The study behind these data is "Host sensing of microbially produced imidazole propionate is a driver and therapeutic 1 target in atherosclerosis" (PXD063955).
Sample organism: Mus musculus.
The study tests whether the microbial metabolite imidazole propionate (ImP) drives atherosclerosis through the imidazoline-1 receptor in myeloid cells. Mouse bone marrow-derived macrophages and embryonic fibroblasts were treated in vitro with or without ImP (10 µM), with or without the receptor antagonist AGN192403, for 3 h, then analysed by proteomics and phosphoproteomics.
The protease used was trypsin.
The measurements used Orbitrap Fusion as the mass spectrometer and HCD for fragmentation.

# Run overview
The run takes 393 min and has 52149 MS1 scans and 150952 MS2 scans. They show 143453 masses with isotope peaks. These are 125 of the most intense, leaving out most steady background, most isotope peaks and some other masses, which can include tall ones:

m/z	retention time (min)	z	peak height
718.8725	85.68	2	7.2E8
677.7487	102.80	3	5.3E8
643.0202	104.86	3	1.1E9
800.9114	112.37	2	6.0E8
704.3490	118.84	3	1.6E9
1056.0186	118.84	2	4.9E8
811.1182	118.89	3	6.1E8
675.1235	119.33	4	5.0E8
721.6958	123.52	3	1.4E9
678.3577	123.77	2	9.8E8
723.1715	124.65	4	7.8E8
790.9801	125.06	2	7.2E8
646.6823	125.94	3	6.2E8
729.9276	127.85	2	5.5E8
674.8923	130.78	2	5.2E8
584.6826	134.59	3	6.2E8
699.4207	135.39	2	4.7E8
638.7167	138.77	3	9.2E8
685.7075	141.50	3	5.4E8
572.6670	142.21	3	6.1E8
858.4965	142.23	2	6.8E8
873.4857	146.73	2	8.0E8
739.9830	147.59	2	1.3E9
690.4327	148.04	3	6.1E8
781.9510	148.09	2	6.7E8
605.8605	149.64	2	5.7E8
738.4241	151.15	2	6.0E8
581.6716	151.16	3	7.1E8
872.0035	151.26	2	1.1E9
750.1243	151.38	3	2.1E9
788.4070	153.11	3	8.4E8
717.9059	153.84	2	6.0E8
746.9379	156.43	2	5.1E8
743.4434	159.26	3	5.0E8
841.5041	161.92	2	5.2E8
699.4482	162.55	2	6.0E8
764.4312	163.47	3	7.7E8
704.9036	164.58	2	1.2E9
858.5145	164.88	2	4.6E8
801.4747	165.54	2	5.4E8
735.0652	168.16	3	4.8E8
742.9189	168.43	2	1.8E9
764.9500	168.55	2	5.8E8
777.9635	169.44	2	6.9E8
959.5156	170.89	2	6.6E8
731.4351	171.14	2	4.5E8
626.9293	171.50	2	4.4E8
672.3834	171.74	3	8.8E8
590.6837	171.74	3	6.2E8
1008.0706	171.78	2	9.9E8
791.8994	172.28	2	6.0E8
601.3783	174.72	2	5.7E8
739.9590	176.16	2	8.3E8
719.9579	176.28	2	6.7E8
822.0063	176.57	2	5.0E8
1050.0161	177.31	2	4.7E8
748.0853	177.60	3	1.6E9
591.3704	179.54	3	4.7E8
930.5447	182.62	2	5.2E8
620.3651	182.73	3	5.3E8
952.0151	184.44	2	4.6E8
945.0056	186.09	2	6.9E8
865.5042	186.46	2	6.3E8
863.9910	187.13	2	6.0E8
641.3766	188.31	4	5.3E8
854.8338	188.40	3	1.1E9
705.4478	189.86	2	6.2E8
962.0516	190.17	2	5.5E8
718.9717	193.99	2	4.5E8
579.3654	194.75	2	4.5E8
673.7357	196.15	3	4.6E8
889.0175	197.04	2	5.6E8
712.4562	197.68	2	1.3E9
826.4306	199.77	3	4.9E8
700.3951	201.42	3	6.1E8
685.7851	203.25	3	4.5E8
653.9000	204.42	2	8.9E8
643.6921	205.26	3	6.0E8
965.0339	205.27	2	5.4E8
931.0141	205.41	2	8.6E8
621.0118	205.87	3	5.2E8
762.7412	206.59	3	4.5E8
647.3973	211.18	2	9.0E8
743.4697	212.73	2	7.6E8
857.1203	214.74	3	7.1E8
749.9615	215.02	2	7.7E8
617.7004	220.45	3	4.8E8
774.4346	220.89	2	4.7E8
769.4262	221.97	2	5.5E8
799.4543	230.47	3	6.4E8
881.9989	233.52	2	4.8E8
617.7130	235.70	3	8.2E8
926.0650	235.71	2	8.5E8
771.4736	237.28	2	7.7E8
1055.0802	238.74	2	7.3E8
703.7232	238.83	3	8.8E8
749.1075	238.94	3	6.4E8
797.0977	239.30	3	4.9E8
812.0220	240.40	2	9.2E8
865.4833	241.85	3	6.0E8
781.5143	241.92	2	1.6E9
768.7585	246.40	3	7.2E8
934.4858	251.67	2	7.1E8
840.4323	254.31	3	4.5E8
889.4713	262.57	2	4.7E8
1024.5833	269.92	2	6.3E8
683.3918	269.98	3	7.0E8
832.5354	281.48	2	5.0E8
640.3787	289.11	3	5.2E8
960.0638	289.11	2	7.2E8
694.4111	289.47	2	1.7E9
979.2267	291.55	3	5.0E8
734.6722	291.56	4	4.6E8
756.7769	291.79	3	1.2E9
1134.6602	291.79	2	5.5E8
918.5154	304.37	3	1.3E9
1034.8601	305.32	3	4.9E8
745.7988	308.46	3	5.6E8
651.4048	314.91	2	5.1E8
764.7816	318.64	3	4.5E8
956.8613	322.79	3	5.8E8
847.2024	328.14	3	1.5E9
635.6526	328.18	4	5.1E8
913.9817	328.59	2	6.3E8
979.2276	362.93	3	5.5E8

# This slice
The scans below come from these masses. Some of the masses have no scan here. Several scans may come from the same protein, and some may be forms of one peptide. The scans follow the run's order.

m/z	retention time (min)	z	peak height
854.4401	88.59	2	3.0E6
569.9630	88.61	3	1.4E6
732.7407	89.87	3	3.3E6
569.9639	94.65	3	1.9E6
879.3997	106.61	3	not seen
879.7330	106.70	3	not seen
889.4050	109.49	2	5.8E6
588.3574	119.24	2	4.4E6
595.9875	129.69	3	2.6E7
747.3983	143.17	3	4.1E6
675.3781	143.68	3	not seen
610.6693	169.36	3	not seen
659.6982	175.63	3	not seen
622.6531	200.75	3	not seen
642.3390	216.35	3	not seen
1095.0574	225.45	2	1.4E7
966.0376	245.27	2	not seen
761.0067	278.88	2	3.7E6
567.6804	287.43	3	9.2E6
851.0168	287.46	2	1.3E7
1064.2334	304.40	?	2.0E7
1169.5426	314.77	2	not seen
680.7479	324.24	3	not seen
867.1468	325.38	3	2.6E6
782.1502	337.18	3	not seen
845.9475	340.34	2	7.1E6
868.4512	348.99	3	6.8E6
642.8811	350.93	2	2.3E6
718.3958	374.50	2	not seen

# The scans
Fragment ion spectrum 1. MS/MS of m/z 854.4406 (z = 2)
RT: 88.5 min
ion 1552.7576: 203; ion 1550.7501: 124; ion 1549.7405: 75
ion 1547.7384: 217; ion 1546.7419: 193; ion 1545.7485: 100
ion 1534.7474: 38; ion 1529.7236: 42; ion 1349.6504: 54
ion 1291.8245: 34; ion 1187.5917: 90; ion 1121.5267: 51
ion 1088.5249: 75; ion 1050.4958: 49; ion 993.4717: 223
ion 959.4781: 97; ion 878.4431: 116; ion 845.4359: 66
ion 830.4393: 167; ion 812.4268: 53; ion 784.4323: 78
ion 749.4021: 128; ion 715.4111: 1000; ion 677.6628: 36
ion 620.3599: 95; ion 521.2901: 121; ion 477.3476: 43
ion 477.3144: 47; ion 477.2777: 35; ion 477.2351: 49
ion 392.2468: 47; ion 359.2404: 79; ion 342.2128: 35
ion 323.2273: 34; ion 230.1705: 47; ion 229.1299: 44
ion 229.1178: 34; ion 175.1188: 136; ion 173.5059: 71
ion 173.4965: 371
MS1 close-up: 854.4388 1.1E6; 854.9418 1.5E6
Marked peaks:
175.1188  y1 +R
359.2404  y3 +IA
715.4111  y7
830.4393  y8 +N(deam)
959.4781  y9 +E
1088.5249  y10 +E
1187.5917  y11 +V
392.2468  b1 +(tmtpro)-S
521.2901  b2 +E
620.3599  b3 +V
749.4021  b4 +E
878.4431  b5 +E
993.4717  b6 +N(deam)
1050.4958  b7 +G
1121.5267  b8 +A
1349.6504  b10 +VE
229.1299  y2-NH3
342.2128  y3-NH3
812.4268  y8-H2O
845.4359  prec-H2O(2+)
229.1178  int EV
Possible identities:
#1 (tmtpro)-SEVEEN(deam)GAVEIAR [99%]

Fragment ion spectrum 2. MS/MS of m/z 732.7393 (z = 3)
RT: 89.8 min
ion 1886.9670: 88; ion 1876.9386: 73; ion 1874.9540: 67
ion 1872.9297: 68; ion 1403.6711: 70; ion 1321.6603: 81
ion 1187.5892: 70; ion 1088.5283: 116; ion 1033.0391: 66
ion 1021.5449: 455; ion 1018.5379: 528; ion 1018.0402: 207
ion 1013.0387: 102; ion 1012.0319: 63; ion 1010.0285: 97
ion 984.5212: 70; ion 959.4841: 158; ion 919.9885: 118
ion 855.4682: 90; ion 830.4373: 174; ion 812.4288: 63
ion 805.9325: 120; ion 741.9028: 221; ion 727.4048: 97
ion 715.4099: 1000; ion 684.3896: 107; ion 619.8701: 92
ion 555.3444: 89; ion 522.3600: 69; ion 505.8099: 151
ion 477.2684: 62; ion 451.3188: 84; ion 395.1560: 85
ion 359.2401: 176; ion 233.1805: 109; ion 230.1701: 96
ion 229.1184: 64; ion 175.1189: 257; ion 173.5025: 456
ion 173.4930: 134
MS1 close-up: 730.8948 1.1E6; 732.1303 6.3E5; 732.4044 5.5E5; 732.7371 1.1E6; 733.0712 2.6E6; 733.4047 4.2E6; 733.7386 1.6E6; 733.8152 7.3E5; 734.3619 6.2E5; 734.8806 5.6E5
Compared with scan 1, this peptide measures about 488.33 Da heavier. The peaks in common include that scan's y1, y3 and y7.
Marked peaks:
175.1189  y1 +R
359.2401  y3 +IA
715.4099  y7
505.8099  b4(2+)
555.3444  b5(2+) +V
619.8701  b6(2+) +E
684.3896  b7(2+) +E
812.4288  y8-NH3
Possible identities:
#1 (tmtpro)-GK(tmtpro)SEVEENGAVEIAR [90%]

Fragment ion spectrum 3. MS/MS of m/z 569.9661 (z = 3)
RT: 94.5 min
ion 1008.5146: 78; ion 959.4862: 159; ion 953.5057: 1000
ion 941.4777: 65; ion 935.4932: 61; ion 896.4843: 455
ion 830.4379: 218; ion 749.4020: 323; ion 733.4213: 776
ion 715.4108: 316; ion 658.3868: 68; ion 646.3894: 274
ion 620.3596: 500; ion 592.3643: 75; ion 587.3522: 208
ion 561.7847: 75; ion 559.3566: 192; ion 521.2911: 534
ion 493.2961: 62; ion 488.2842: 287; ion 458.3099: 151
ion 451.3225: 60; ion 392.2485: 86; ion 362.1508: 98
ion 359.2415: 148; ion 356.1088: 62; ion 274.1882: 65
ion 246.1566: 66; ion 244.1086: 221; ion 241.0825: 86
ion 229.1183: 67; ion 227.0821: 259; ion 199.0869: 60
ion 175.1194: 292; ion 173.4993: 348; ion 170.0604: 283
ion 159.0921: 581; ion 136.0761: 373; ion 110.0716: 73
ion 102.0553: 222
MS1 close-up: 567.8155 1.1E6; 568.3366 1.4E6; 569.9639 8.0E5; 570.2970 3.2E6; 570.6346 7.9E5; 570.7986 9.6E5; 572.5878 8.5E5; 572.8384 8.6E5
Same neutral mass as scan 1, at another charge, but 6 min later. Shared peaks include that scan's b2, b3, b4, y1, y3, y7, y8 and y9.
Marked peaks:
175.1194  y1 +R
246.1566  y2 +A
359.2415  y3 +I
488.2842  y4 +E
587.3522  y5 +V
658.3868  y6 +A
715.4108  y7 +G
830.4379  y8 +N(deam)
959.4862  y9 +E
392.2485  b1 +(tmtpro)-S
521.2911  b2 +E
620.3596  b3 +V
749.4020  b4 +E
941.4777  y9-H2O
493.2961  a2
592.3643  a3
102.0553  imm. E
Possible identities:
#1 (tmtpro)-SEVEEN(deam)GAVEIAR [99%]

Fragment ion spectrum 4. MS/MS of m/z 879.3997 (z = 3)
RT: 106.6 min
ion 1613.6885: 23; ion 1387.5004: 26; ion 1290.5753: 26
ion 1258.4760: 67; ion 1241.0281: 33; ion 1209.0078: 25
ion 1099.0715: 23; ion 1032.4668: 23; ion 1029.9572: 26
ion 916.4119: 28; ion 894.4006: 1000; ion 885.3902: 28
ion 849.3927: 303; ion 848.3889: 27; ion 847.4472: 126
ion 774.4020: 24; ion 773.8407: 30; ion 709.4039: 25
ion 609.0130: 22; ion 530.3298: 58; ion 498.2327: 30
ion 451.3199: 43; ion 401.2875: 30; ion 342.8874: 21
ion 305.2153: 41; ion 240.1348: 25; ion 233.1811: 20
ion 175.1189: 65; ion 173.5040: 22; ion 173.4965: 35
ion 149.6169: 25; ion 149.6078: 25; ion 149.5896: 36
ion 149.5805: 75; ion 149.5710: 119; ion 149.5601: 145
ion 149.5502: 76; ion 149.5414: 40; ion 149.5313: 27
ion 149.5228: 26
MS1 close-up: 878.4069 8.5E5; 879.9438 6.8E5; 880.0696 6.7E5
Marked peaks:
175.1189  y1 +R
401.2875  y3 +LL
530.3298  y4 +E
774.4020  y6 +ED
1290.5753  y10
894.4006  y14(2+)
849.3927  b6
885.3902  y14-H2O(2+)
498.2327  int EDPR
305.2153  cleaved tag
Possible identities:
#1 (tmtpro)-GGGEEDPREDEEEEEDELLR [90%]

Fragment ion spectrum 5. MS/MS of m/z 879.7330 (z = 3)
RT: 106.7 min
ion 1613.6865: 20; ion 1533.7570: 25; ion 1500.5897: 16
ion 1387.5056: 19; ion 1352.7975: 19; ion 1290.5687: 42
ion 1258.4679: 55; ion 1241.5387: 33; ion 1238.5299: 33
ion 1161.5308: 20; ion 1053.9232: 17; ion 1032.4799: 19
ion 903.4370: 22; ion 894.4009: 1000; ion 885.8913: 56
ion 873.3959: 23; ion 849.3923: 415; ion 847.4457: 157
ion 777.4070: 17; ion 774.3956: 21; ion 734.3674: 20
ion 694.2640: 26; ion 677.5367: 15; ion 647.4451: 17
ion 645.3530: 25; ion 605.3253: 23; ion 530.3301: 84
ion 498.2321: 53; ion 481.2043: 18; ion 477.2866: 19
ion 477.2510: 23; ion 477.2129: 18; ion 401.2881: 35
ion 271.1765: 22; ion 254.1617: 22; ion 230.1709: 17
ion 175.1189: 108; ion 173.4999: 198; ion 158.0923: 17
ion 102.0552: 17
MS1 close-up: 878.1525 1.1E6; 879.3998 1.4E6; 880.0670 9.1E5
Marked peaks:
175.1189  y1 +R
401.2881  y3 +LL
530.3301  y4 +E
645.3530  y5 +D
774.3956  y6 +E
903.4370  y7 +E
1032.4799  y8 +E
1161.5308  y9 +E
1290.5687  y10 +E
894.4009  y14(2+)
605.3253  b4
734.3674  b5 +E
849.3923  b6 +D
1053.9232  b16(2+)
158.0923  y1-NH3
271.1765  y2-NH3
885.8913  y14-NH3(2+)
873.3959  prec-H2O(3+)
254.1617  int PR
498.2321  int EDPR
102.0552  imm. E
Possible identities:
#1 (tmtpro)-GGGEEDPREDEEEEEDELLR selected as M+1 [99%]

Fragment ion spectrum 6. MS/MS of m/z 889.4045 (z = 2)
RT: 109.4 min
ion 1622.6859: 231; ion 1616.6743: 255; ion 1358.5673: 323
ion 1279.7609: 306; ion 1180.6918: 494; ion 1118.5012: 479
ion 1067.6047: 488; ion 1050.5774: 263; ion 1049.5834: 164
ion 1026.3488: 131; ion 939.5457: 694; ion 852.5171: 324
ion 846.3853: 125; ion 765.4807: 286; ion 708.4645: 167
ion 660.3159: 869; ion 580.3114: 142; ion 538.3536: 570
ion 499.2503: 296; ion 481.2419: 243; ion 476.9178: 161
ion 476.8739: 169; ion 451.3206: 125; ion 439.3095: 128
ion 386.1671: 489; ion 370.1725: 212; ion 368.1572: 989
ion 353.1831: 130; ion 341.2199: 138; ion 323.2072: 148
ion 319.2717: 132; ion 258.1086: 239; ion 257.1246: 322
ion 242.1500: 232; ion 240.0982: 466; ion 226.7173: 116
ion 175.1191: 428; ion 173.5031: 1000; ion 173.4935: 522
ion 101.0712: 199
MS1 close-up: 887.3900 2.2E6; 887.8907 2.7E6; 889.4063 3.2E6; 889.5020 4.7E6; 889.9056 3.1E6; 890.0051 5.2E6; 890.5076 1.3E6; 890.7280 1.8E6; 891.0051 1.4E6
Marked peaks:
175.1191  y1 +R
660.3159  y5
846.3853  y7 +AD
1358.5673  y11
1118.5012  b7
370.1725  y3-NH3
Possible identities:
#1 (tmtpro)-DGYYEADLC(cam)PDR [90%]

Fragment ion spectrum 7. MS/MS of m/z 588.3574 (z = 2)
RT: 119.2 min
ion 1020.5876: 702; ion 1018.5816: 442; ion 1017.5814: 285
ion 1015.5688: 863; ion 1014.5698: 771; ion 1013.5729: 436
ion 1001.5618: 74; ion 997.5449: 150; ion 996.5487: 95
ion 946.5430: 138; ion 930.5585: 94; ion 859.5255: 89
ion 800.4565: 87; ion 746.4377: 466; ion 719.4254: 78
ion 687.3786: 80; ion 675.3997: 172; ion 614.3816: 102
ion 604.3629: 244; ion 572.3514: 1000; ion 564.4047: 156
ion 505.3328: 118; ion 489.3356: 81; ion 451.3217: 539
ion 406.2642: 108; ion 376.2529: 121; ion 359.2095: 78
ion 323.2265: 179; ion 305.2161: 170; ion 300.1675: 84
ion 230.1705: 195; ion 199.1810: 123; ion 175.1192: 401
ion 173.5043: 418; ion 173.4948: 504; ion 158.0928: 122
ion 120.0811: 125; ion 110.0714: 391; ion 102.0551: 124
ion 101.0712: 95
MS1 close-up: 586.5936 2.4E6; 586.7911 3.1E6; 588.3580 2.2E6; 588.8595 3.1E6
Marked peaks:
175.1192  y1 +R
572.3514  y6
687.3786  y7 +D
800.4565  y8 +I
376.2529  b1 +(tmtpro)-A
489.3356  b2 +I
604.3629  b3 +D
675.3997  b4 +A
746.4377  b5 +A
859.5255  b6 +L
930.5585  b7 +A
158.0928  y1-NH3
300.1675  y3-NH3
305.2161  cleaved tag
Possible identities:
#1 (tmtpro)-AIDAALAAR [99%]

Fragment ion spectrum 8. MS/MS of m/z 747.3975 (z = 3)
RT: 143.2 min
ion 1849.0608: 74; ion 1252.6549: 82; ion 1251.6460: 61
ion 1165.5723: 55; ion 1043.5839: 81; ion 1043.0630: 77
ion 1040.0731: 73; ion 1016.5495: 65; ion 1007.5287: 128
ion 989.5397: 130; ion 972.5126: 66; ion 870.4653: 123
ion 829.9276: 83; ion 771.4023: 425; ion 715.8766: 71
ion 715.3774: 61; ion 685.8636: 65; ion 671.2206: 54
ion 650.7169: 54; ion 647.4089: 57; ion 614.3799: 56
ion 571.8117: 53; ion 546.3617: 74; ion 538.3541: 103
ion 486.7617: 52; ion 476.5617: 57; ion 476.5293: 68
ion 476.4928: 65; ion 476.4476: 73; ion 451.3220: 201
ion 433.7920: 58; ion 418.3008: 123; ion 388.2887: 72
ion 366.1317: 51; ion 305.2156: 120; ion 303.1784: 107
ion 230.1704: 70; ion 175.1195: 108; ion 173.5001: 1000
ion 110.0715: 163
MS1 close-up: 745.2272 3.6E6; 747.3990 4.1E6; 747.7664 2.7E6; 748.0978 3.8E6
Marked peaks:
175.1195  y1 +R
303.1784  y2 +Q
771.4023  y6
870.4653  y7 +V
1007.5287  y8 +H
1251.6460  y10 +PF
418.3008  b1 +(tmtpro)-I
546.3617  b2 +Q
647.4089  b3 +T
989.5397  b6 +NNN
685.8636  b9(2+) +PFH
972.5126  b6-NH3
110.0715  imm. H
305.2156  cleaved tag
1252.6549  y10 13C
Possible identities:
#1 (tmtpro)-IQTNNNPFHVPIEEQR [99%]

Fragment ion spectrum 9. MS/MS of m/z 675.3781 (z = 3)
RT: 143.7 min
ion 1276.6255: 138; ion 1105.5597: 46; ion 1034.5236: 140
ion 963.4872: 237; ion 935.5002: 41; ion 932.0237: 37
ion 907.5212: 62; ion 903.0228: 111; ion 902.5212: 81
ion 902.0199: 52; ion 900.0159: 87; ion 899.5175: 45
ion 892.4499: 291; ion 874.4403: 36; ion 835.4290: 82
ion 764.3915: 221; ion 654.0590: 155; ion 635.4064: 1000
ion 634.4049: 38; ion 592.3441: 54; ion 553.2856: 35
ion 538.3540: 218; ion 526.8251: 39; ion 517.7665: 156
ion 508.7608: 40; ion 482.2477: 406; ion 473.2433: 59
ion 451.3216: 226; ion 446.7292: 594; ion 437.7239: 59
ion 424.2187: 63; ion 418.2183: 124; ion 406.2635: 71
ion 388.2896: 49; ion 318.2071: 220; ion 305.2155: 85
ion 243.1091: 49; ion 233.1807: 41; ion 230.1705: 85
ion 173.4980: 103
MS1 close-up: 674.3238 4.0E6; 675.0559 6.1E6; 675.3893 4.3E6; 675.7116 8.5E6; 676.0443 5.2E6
Marked peaks:
451.3216  y1 +K(tmtpro)
538.3540  y2 +S
635.4064  y3 +P
318.2071  y3(2+)
406.2635  b1 +(tmtpro)-T
592.3441  b2 +W
764.3915  b4 +GD
835.4290  b5 +A
892.4499  b6 +G
963.4872  b7 +A
1034.5236  b8 +A
1105.5597  b9 +A
1276.6255  b12 +GGG
902.5212  y7-NH3
874.4403  b6-H2O
243.1091  int AGGG
305.2155  cleaved tag
Possible identities:
#1 (tmtpro)-TWGDAGAAAGGGIPSK(tmtpro) [90%]

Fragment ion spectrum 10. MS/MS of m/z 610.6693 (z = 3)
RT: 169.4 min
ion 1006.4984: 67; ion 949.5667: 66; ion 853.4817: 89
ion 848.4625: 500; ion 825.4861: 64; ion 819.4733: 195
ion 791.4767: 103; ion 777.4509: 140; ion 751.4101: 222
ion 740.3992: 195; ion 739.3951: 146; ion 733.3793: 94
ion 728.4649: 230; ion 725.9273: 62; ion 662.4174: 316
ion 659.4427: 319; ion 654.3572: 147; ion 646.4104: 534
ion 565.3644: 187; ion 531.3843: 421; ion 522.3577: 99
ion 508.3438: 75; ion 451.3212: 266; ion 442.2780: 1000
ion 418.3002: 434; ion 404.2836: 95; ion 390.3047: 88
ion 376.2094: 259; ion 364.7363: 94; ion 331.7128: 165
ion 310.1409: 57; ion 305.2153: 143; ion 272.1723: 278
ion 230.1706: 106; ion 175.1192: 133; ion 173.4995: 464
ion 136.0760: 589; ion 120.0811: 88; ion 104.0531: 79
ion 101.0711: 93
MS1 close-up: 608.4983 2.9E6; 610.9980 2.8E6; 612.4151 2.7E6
Marked peaks:
175.1192  y1 +R
442.2780  y4 +PAV
654.3572  y6 +PD
751.4101  y7 +P
376.2094  y7(2+)
848.4625  y8 +P
418.3002  b1 +(tmtpro)-L
531.3843  b2 +L
659.4427  b3 +Q
819.4733  b4 +C(cam)
390.3047  a1
791.4767  a4
310.1409  int PPD
101.0711  imm. Q
136.0760  imm. Y
305.2153  cleaved tag
Possible identities:
#1 (tmtpro)-LLQC(cam)YPPPDPAVR [99%]

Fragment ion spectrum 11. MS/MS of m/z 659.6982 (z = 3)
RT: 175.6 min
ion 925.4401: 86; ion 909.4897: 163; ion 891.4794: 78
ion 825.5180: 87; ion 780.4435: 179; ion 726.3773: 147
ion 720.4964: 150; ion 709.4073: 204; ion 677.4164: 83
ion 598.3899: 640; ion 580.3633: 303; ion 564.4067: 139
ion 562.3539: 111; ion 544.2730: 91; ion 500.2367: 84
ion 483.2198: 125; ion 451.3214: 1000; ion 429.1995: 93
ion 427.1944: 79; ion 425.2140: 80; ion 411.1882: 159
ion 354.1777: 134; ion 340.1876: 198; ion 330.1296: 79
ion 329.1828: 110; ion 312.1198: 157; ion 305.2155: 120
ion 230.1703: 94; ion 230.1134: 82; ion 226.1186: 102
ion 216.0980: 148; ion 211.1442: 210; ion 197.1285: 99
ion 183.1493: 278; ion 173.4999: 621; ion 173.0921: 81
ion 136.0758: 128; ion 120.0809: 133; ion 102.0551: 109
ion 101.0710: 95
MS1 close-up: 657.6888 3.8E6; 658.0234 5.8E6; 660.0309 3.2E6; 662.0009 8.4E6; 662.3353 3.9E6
Marked peaks:
451.3214  y1 +K(tmtpro)
598.3899  y2 +F
825.5180  y4 +NI
329.1828  b3 +QLS
925.4401  b8
425.2140  b4-H2O
101.0710  a1
354.1777  int PQQ
427.1944  int SNPQ
483.2198  int PQQE
102.0551  imm. E
120.0809  imm. F
305.2155  cleaved tag
Possible identities:
#1 QLSNPQQEVQNIFK(tmtpro) [85%]
#2 something else [15%]

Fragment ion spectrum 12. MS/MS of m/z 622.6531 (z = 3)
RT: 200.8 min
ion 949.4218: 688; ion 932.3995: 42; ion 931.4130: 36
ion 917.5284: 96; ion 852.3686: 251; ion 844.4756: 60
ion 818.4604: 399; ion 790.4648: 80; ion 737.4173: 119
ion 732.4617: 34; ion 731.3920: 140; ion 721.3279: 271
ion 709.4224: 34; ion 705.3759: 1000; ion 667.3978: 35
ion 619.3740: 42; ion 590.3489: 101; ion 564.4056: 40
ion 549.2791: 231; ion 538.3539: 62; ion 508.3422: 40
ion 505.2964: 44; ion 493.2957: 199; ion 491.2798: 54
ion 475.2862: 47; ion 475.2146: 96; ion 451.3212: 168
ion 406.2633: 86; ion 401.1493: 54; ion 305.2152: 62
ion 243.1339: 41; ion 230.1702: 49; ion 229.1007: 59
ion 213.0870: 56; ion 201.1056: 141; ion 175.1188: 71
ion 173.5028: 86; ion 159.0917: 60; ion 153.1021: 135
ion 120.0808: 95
Marked peaks:
175.1188  y1 +R
549.2791  y4 +WTS
721.3279  y6 +GD
852.3686  y7 +M
949.4218  y8 +P
475.2146  y8(2+)
406.2633  b1 +(tmtpro)-T
493.2957  b2 +S
590.3489  b3 +P
705.3759  b4 +D
818.4604  b5 +L
917.5284  b6 +V
931.4130  y8-H2O
932.3995  y8-NH3
475.2862  b2-H2O
790.4648  a5
201.1056  int PM-CO
213.0870  int PD
229.1007  int PM
401.1493  int PMGD
159.0917  imm. W
305.2152  cleaved tag
Possible identities:
#1 (tmtpro)-TSPDLVPMGDWTSR [99%]

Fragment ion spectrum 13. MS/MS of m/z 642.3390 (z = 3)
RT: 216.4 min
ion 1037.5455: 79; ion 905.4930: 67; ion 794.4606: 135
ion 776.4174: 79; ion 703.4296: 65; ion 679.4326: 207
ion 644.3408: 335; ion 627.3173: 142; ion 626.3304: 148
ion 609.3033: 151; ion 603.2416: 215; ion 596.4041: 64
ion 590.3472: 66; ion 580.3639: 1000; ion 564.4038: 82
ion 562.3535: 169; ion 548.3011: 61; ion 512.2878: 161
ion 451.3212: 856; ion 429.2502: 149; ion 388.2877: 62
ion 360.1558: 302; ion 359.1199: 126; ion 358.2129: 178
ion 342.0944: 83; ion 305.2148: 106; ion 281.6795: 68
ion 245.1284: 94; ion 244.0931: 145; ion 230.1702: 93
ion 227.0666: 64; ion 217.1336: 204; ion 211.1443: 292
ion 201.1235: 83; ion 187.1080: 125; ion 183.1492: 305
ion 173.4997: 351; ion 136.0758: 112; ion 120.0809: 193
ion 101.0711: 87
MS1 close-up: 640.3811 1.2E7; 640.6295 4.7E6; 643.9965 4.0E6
Marked peaks:
451.3212  y1 +K(tmtpro)
580.3639  y2 +E
679.4326  y3 +V
794.4606  y4 +D
1037.5455  y6 +DQ
211.1443  b2 +PL
358.2129  b3 +F
429.2502  b4 +A
644.3408  b6 +TN
562.3535  y2-H2O
281.6795  y2-H2O(2+)
905.4930  y5-NH3
512.2878  b5-H2O
626.3304  b6-H2O
627.3173  b6-NH3
183.1492  a2
217.1336  int PF-CO
244.0931  int DQ
245.1284  int PF
359.1199  int DQD
360.1558  int PFD
603.2416  int PFDQD
101.0711  imm. Q
120.0809  imm. F
305.2148  cleaved tag
Possible identities:
#1 PLFATNPFDQDVEK(tmtpro) [99%]

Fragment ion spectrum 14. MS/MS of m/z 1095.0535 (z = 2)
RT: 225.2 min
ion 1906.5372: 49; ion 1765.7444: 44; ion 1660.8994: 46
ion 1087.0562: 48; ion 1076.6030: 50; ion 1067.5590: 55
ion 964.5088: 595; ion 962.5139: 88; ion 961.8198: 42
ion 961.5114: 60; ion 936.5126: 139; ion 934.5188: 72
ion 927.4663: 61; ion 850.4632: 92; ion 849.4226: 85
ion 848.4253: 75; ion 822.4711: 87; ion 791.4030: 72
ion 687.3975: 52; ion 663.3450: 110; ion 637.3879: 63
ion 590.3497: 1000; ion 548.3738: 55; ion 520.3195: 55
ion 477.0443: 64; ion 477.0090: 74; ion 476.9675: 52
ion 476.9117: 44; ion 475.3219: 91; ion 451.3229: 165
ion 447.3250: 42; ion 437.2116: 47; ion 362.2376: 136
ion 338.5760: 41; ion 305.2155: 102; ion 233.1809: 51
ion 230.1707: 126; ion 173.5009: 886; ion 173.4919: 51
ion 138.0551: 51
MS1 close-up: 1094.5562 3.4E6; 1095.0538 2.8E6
Marked peaks: none made
Possible identities: no peptide assigned
Some peaks fit a peptide that may have been co-isolated: (tmtpro)-GWDQGLLGMC(cam)EGEK(tmtpro)/2 at m/z 1094.56, with y1 451.3229, y3 637.3879, b3 663.3450, b4 791.4030, b5 848.4253, b6 961.5114

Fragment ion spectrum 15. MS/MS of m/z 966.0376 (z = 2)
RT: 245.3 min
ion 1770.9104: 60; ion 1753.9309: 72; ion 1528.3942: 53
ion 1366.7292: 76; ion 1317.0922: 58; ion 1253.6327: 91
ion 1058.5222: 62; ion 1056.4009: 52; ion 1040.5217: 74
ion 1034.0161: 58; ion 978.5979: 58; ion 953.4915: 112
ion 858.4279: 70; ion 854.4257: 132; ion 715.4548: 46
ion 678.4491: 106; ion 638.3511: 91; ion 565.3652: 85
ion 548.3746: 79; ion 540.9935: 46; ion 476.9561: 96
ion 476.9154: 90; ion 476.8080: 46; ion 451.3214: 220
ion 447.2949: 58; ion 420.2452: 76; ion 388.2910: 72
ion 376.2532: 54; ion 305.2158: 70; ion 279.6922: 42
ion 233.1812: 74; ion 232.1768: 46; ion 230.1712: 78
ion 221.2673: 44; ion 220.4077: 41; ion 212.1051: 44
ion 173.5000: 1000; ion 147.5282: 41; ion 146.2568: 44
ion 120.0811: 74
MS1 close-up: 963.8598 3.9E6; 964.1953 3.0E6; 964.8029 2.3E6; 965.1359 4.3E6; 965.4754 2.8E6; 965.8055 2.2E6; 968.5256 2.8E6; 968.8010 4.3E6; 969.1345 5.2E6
Marked peaks:
451.3214  y1 +K(tmtpro)
565.3652  y2 +N
678.4491  y3 +L
978.5979  y6 +SNV
420.2452  b1 +(tmtpro)-D
638.3511  b3 +FA
854.4257  b5 +SE
953.4915  b6 +V
1040.5217  b7 +S
1253.6327  b9 +NV
1366.7292  b10 +L
120.0811  imm. F
305.2158  cleaved tag
Possible identities:
#1 (tmtpro)-DFASEVSNVLNK(tmtpro) [99%]

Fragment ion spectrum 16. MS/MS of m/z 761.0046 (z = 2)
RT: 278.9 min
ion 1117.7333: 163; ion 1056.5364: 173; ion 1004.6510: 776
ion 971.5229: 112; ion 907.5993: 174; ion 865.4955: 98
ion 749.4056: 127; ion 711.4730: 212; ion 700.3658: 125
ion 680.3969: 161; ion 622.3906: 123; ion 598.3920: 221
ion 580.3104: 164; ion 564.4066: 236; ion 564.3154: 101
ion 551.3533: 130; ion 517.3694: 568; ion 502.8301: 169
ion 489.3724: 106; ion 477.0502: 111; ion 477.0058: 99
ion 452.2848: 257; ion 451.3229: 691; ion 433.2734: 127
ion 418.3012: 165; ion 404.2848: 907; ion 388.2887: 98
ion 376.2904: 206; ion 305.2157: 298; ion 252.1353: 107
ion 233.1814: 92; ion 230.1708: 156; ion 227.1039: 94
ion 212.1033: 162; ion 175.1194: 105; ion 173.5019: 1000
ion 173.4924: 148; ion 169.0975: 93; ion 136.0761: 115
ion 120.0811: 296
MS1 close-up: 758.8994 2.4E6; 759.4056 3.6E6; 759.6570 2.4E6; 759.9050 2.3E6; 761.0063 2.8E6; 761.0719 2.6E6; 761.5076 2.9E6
Marked peaks:
451.3229  y1 +K(tmtpro)
598.3920  y2 +F
907.5993  y5 +PVI
1004.6510  y6 +P
502.8301  y6(2+)
1117.7333  y7 +L
404.2848  b1 +(tmtpro)-V
517.3694  b2 +L
711.4730  b4 +PP
376.2904  a1
489.3724  a2
120.0811  imm. F
305.2157  cleaved tag
Possible identities:
#1 (tmtpro)-VLPPVIFK(tmtpro) [99%]

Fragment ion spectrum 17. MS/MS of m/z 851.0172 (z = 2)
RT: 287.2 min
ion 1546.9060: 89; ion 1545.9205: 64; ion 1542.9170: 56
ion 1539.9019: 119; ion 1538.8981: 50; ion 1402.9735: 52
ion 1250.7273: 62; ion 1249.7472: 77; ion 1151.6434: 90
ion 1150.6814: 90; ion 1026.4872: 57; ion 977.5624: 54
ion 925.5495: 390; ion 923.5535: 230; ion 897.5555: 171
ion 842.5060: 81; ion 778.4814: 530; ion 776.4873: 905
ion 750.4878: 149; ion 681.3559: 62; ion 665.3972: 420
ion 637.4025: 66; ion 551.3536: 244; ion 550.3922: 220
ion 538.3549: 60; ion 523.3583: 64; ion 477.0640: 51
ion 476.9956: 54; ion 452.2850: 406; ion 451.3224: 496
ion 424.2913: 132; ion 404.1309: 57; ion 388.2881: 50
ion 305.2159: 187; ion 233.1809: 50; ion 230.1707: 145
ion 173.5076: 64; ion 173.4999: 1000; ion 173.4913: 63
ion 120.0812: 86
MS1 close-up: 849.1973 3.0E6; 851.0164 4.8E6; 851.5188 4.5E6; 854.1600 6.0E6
Marked peaks:
451.3224  y1 +K(tmtpro)
550.3922  y2 +V
776.4873  y4 +PE
923.5535  y5 +F
1150.6814  y7 +NL
1249.7472  y8 +V
452.2850  b1 +(tmtpro)-F
551.3536  b2 +V
665.3972  b3 +N
778.4814  b4 +L
925.5495  b5 +F
1151.6434  b7 +PE
424.2913  a1
523.3583  a2
637.4025  a3
750.4878  a4
897.5555  a5
842.5060  prec-NH3(2+)
120.0812  imm. F
305.2159  cleaved tag
Possible identities:
#1 (tmtpro)-FVNLFPEVK(tmtpro) [99%]

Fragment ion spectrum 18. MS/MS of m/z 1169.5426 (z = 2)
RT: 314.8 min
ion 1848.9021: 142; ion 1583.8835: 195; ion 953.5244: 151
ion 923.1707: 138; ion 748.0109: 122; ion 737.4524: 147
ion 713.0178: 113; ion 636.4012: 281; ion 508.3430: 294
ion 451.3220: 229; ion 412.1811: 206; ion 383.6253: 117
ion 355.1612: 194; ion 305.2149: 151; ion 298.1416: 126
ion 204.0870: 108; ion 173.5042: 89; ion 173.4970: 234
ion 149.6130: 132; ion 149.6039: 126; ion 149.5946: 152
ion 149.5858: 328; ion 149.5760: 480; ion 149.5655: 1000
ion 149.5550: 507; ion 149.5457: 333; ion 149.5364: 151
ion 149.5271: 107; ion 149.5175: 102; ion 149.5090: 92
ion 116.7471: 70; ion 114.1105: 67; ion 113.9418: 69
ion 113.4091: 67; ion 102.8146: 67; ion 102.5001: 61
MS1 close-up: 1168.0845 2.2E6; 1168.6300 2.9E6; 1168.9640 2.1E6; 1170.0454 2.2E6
Marked peaks: none made
Possible identities: no confident match

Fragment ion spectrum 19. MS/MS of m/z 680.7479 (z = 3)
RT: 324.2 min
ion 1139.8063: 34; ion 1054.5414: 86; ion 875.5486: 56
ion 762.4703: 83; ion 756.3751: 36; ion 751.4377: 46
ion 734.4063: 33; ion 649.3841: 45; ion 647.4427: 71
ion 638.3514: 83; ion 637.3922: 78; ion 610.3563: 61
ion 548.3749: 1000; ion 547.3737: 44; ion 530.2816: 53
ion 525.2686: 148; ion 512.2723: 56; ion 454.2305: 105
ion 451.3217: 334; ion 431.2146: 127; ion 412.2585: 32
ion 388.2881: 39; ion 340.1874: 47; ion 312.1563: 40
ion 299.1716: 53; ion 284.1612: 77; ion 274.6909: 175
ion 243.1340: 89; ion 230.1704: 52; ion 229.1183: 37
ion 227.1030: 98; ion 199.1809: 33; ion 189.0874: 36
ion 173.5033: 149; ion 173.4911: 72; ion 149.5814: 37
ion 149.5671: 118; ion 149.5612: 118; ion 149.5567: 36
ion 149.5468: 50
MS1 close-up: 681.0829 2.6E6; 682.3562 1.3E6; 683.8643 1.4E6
Marked peaks:
451.3217  y1 +K(tmtpro)
548.3749  y2 +P
274.6909  y2(2+)
647.4427  y3 +V
189.0874  b2 +TS
431.2146  b4 +LE
530.2816  b5 +V
756.3751  b7 +PE
1054.5414  b10 +INA
284.1612  b3-H2O
512.2723  b5-H2O
227.1030  int PE
229.1183  int EV
243.1340  int LE
299.1716  int INA
340.1874  int PEI
412.2585  int INAL
454.2305  int PEIN
525.2686  int PEINA
638.3514  int PEINAL
Possible identities:
#1 TSLEVPEINALLLVPK(tmtpro) [99%]

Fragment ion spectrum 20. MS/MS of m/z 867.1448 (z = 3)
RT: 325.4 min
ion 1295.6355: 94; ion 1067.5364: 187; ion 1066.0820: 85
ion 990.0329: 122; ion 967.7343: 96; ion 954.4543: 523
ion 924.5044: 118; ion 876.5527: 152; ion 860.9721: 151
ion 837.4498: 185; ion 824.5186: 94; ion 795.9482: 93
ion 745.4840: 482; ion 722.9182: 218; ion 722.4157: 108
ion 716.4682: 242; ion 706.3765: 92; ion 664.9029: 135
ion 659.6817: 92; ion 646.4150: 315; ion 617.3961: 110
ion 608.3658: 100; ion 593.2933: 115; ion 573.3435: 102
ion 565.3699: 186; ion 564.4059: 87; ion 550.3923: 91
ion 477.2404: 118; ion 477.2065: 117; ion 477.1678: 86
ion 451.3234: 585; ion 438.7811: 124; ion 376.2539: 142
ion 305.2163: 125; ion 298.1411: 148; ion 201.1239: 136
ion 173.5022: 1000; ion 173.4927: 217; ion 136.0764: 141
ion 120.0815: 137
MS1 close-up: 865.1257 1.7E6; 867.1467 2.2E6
Marked peaks:
451.3234  y1 +K(tmtpro)
565.3699  y2 +N
876.5527  y5 +PTL
438.7811  y5(2+)
376.2539  b1 +(tmtpro)-A
954.4543  b6
1067.5364  b7 +I
1295.6355  b9 +ID
120.0815  imm. F
305.2163  cleaved tag
Possible identities:
#1 (tmtpro)-AFNDSDIIDILSN(deam)PTLNK(tmtpro) [50%]
#2 (tmtpro)-AFNDSDIIDILSNPTLNK(tmtpro) selected as M+1 [35%]
#3 something else [15%]
A deamidated peptide is hard to tell from a heavier isotope of the unmodified one.

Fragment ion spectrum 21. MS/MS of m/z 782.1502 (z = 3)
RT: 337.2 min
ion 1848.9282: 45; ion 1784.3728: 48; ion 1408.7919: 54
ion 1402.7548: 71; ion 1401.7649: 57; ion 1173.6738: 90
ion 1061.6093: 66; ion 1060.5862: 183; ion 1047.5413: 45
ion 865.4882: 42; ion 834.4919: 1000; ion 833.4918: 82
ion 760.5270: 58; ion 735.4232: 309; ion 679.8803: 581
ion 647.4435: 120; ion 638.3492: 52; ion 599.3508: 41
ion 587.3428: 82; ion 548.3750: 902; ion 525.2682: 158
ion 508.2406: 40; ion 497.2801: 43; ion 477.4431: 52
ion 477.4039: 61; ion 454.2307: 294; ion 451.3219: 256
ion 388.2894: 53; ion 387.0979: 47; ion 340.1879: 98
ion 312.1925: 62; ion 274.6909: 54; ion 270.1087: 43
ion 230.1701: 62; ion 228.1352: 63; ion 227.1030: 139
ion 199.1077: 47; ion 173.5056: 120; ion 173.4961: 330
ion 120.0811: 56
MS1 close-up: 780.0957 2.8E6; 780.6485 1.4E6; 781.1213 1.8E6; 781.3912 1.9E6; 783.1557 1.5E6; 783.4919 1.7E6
Against scan 19, this peptide measures about 304.21 Da heavier. Shared peaks include that scan's y1, y2, y2(2+) and y3. Shifted by that mass: that scan's b4 to 735.4232, b5 to 834.4919, b7 to 1060.5862.
Marked peaks:
451.3219  y1 +K(tmtpro)
548.3750  y2 +P
274.6909  y2(2+)
647.4435  y3 +V
760.5270  y4 +L
735.4232  b4
834.4919  b5 +V
1060.5862  b7 +PE
1173.6738  b8 +I
199.1077  int PE-CO
227.1030  int PE
228.1352  int IN
340.1879  int PEI
454.2307  int PEIN
525.2682  int PEINA
638.3492  int PEINAL
Possible identities:
#1 (tmtpro)-TSLEVPEINALLLVPK(tmtpro) [99%]

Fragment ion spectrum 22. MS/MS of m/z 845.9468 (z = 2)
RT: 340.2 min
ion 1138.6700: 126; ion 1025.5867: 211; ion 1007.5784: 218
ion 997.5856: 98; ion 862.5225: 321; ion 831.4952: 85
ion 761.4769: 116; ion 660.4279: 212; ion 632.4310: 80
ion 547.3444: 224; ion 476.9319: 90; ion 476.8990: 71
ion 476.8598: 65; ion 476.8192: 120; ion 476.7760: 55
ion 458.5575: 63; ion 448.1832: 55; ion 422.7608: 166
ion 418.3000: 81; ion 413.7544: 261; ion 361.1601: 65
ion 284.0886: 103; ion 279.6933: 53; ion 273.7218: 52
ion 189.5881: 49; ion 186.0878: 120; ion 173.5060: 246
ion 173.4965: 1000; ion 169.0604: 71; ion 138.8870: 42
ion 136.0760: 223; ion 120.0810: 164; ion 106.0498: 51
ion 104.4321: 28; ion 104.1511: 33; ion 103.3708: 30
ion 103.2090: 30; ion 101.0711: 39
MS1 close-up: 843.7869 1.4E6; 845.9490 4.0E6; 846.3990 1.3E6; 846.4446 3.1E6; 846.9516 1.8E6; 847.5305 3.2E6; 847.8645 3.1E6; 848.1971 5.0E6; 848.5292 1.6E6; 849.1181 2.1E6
Marked peaks:
106.0498  y1 +S
418.3000  b1 +(tmtpro)-L
547.3444  b2 +E
660.4279  b3 +L
761.4769  b4 +T
862.5225  b5 +T
1025.5867  b6 +Y
1138.6700  b7 +L
1007.5784  b6-H2O
632.4310  a3
997.5856  a6
448.1832  int FGQD
101.0711  imm. Q
120.0810  imm. F
136.0760  imm. Y
Possible identities:
#1 (tmtpro)-LELTTYLFGQDS [99%]

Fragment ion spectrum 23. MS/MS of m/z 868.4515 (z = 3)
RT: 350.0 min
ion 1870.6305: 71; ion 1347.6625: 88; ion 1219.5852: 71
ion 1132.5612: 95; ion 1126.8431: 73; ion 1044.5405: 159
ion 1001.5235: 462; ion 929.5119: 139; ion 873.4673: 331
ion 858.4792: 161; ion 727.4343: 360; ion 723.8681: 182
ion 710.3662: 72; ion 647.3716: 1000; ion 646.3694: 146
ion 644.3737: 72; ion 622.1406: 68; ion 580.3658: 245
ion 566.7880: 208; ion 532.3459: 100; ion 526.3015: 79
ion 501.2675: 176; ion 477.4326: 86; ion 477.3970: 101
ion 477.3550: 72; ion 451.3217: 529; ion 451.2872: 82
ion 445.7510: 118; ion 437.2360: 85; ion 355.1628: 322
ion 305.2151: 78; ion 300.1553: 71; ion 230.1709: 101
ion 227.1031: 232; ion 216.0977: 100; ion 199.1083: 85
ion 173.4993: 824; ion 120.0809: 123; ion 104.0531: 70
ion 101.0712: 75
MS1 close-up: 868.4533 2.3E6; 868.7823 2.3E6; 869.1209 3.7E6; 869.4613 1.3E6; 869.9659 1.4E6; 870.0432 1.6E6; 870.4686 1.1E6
Marked peaks:
451.3217  y1 +K(tmtpro)
580.3658  y2 +E
727.4343  y3 +F
858.4792  y4 +M
929.5119  y5 +A
1044.5405  y6 +D
532.3459  b2 +(tmtpro)-NL
647.3716  b3 +D
873.4673  b5 +PE
1001.5235  b6 +Q
1132.5612  b7 +M
1347.6625  b9 +SQ
199.1083  int PE-CO
216.0977  int SQ
227.1031  int PE
300.1553  int LDA
355.1628  int PEQ
101.0712  imm. Q
104.0531  imm. M
120.0809  imm. F
305.2151  cleaved tag
Possible identities:
#1 (tmtpro)-NLDPEQMSQVLDAMFEK(tmtpro) [99%]

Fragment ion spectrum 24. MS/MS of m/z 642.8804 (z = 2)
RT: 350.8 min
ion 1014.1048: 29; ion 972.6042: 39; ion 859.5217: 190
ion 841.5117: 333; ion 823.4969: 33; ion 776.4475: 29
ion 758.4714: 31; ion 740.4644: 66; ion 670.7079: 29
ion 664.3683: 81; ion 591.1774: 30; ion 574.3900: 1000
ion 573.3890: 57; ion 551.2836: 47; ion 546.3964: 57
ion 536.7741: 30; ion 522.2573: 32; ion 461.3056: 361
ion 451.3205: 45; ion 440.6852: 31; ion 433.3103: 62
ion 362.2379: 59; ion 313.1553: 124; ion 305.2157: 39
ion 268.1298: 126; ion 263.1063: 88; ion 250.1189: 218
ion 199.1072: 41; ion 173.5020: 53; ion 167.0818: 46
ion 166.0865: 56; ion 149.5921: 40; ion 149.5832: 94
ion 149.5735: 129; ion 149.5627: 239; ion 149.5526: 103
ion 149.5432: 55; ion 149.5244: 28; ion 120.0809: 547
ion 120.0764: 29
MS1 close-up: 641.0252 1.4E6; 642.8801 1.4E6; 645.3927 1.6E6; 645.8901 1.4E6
Marked peaks:
166.0865  y1 +F
313.1553  y2 +F
362.2379  b1 +(tmtpro)-G
461.3056  b2 +V
574.3900  b3 +I
758.4714  b5 +PS
859.5217  b6 +T
972.6042  b7 +L
740.4644  b5-H2O
841.5117  b6-H2O
433.3103  a2
546.3964  a3
120.0809  imm. F
305.2157  cleaved tag
Possible identities:
#1 (tmtpro)-GVIPSTLFF [99%]

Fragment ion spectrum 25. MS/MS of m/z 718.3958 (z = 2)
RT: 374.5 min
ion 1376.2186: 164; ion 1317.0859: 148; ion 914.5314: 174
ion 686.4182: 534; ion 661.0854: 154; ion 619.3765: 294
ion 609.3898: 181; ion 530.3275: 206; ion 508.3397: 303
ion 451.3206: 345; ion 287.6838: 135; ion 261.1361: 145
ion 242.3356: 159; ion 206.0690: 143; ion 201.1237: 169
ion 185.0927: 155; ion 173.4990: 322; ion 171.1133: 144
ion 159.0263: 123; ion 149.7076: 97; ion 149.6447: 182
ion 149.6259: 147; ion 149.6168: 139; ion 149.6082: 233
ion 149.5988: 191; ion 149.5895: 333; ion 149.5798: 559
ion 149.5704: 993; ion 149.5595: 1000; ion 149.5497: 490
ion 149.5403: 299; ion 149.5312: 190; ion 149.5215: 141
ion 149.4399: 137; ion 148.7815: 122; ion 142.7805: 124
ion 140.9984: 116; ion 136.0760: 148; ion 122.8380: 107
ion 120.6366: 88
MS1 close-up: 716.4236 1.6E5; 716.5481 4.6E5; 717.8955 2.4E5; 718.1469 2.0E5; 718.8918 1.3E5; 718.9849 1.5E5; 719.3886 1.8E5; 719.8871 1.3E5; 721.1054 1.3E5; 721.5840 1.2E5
Marked peaks: none made
Possible identities: unassigned

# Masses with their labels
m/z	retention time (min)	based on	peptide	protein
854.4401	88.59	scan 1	(tmtpro)-SEVEEN(deam)GAVEIAR	Prkar2b
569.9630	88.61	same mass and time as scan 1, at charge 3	(tmtpro)-SEVEEN(deam)GAVEIAR	Prkar2b
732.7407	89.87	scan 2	(tmtpro)-GK(tmtpro)SEVEENGAVEIAR	Prkar2b
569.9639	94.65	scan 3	(tmtpro)-SEVEEN(deam)GAVEIAR	Prkar2b
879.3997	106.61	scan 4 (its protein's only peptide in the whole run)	(tmtpro)-GGGEEDPREDEEEEEDELLR	Gtpbp6 (rests on one peptide)
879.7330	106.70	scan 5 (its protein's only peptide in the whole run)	(tmtpro)-GGGEEDPREDEEEEEDELLR selected as M+1	Gtpbp6 (rests on one peptide)
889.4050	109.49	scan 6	(tmtpro)-DGYYEADLC(cam)PDR	Rela
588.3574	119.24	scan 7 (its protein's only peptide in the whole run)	(tmtpro)-AIDAALAAR	Aldh4a1 (rests on one peptide)
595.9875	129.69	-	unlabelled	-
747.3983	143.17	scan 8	(tmtpro)-IQTNNNPFHVPIEEQR	Rela
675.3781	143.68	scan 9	(tmtpro)-TWGDAGAAAGGGIPSK(tmtpro)	Prkar2b
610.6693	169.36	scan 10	(tmtpro)-LLQC(cam)YPPPDPAVR	Ap2a2
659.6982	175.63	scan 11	QLSNPQQEVQNIFK(tmtpro)	Ap2a2
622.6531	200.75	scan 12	(tmtpro)-TSPDLVPMGDWTSR	Ap2a2
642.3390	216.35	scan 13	PLFATNPFDQDVEK(tmtpro)	Stam
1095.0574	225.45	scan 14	unlabelled	-
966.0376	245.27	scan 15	(tmtpro)-DFASEVSNVLNK(tmtpro)	Stam
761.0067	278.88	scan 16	(tmtpro)-VLPPVIFK(tmtpro)	Mrps22
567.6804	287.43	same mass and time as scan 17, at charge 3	(tmtpro)-FVNLFPEVK(tmtpro)	Ap2a2
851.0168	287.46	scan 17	(tmtpro)-FVNLFPEVK(tmtpro)	Ap2a2
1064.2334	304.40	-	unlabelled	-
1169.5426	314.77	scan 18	unlabelled	-
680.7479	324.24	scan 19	TSLEVPEINALLLVPK(tmtpro)	Thoc6
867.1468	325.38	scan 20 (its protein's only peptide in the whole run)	(tmtpro)-AFNDSDIIDILSN(deam)PTLNK(tmtpro) (uncertain)	Fignl1 (rests on one peptide)
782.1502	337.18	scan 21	(tmtpro)-TSLEVPEINALLLVPK(tmtpro)	Thoc6
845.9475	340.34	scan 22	(tmtpro)-LELTTYLFGQDS	Sigmar1
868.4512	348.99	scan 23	(tmtpro)-NLDPEQMSQVLDAMFEK(tmtpro)	Prkar2b
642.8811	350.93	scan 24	(tmtpro)-GVIPSTLFF	Sigmar1
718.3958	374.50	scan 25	unlabelled	-

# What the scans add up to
- Scans 1, 2, 3, 9 and 23: 4 peptides of cAMP-dependent protein kinase type II-beta regulatory subunit (Prkar2b, P31324). These scans cover residues 57-72, 155-171 and 327-341 of its 416 residues.
- Scans 6 and 8: 2 peptides of Transcription factor p65 (Rela, Q04207). These scans cover residues 97-108 and 134-149 of its 549 residues.
- Scans 10, 11, 12 and 17: 4 peptides of AP-2 complex subunit alpha-2 (Ap2a2, P17427). These scans cover residues 178-191, 264-276, 547-555 and 842-855 of its 938 residues.
- Scans 13 and 15: 2 peptides of Signal transducing adapter molecule 1 (Stam, P70297). These scans cover residues 2-15 and 88-99 of its 548 residues.
- Scans 22 and 24: 2 peptides of Sigma non-opioid intracellular receptor 1 (Sigmar1, O55242). These scans cover residues 176-184 and 212-223 of its 223 residues.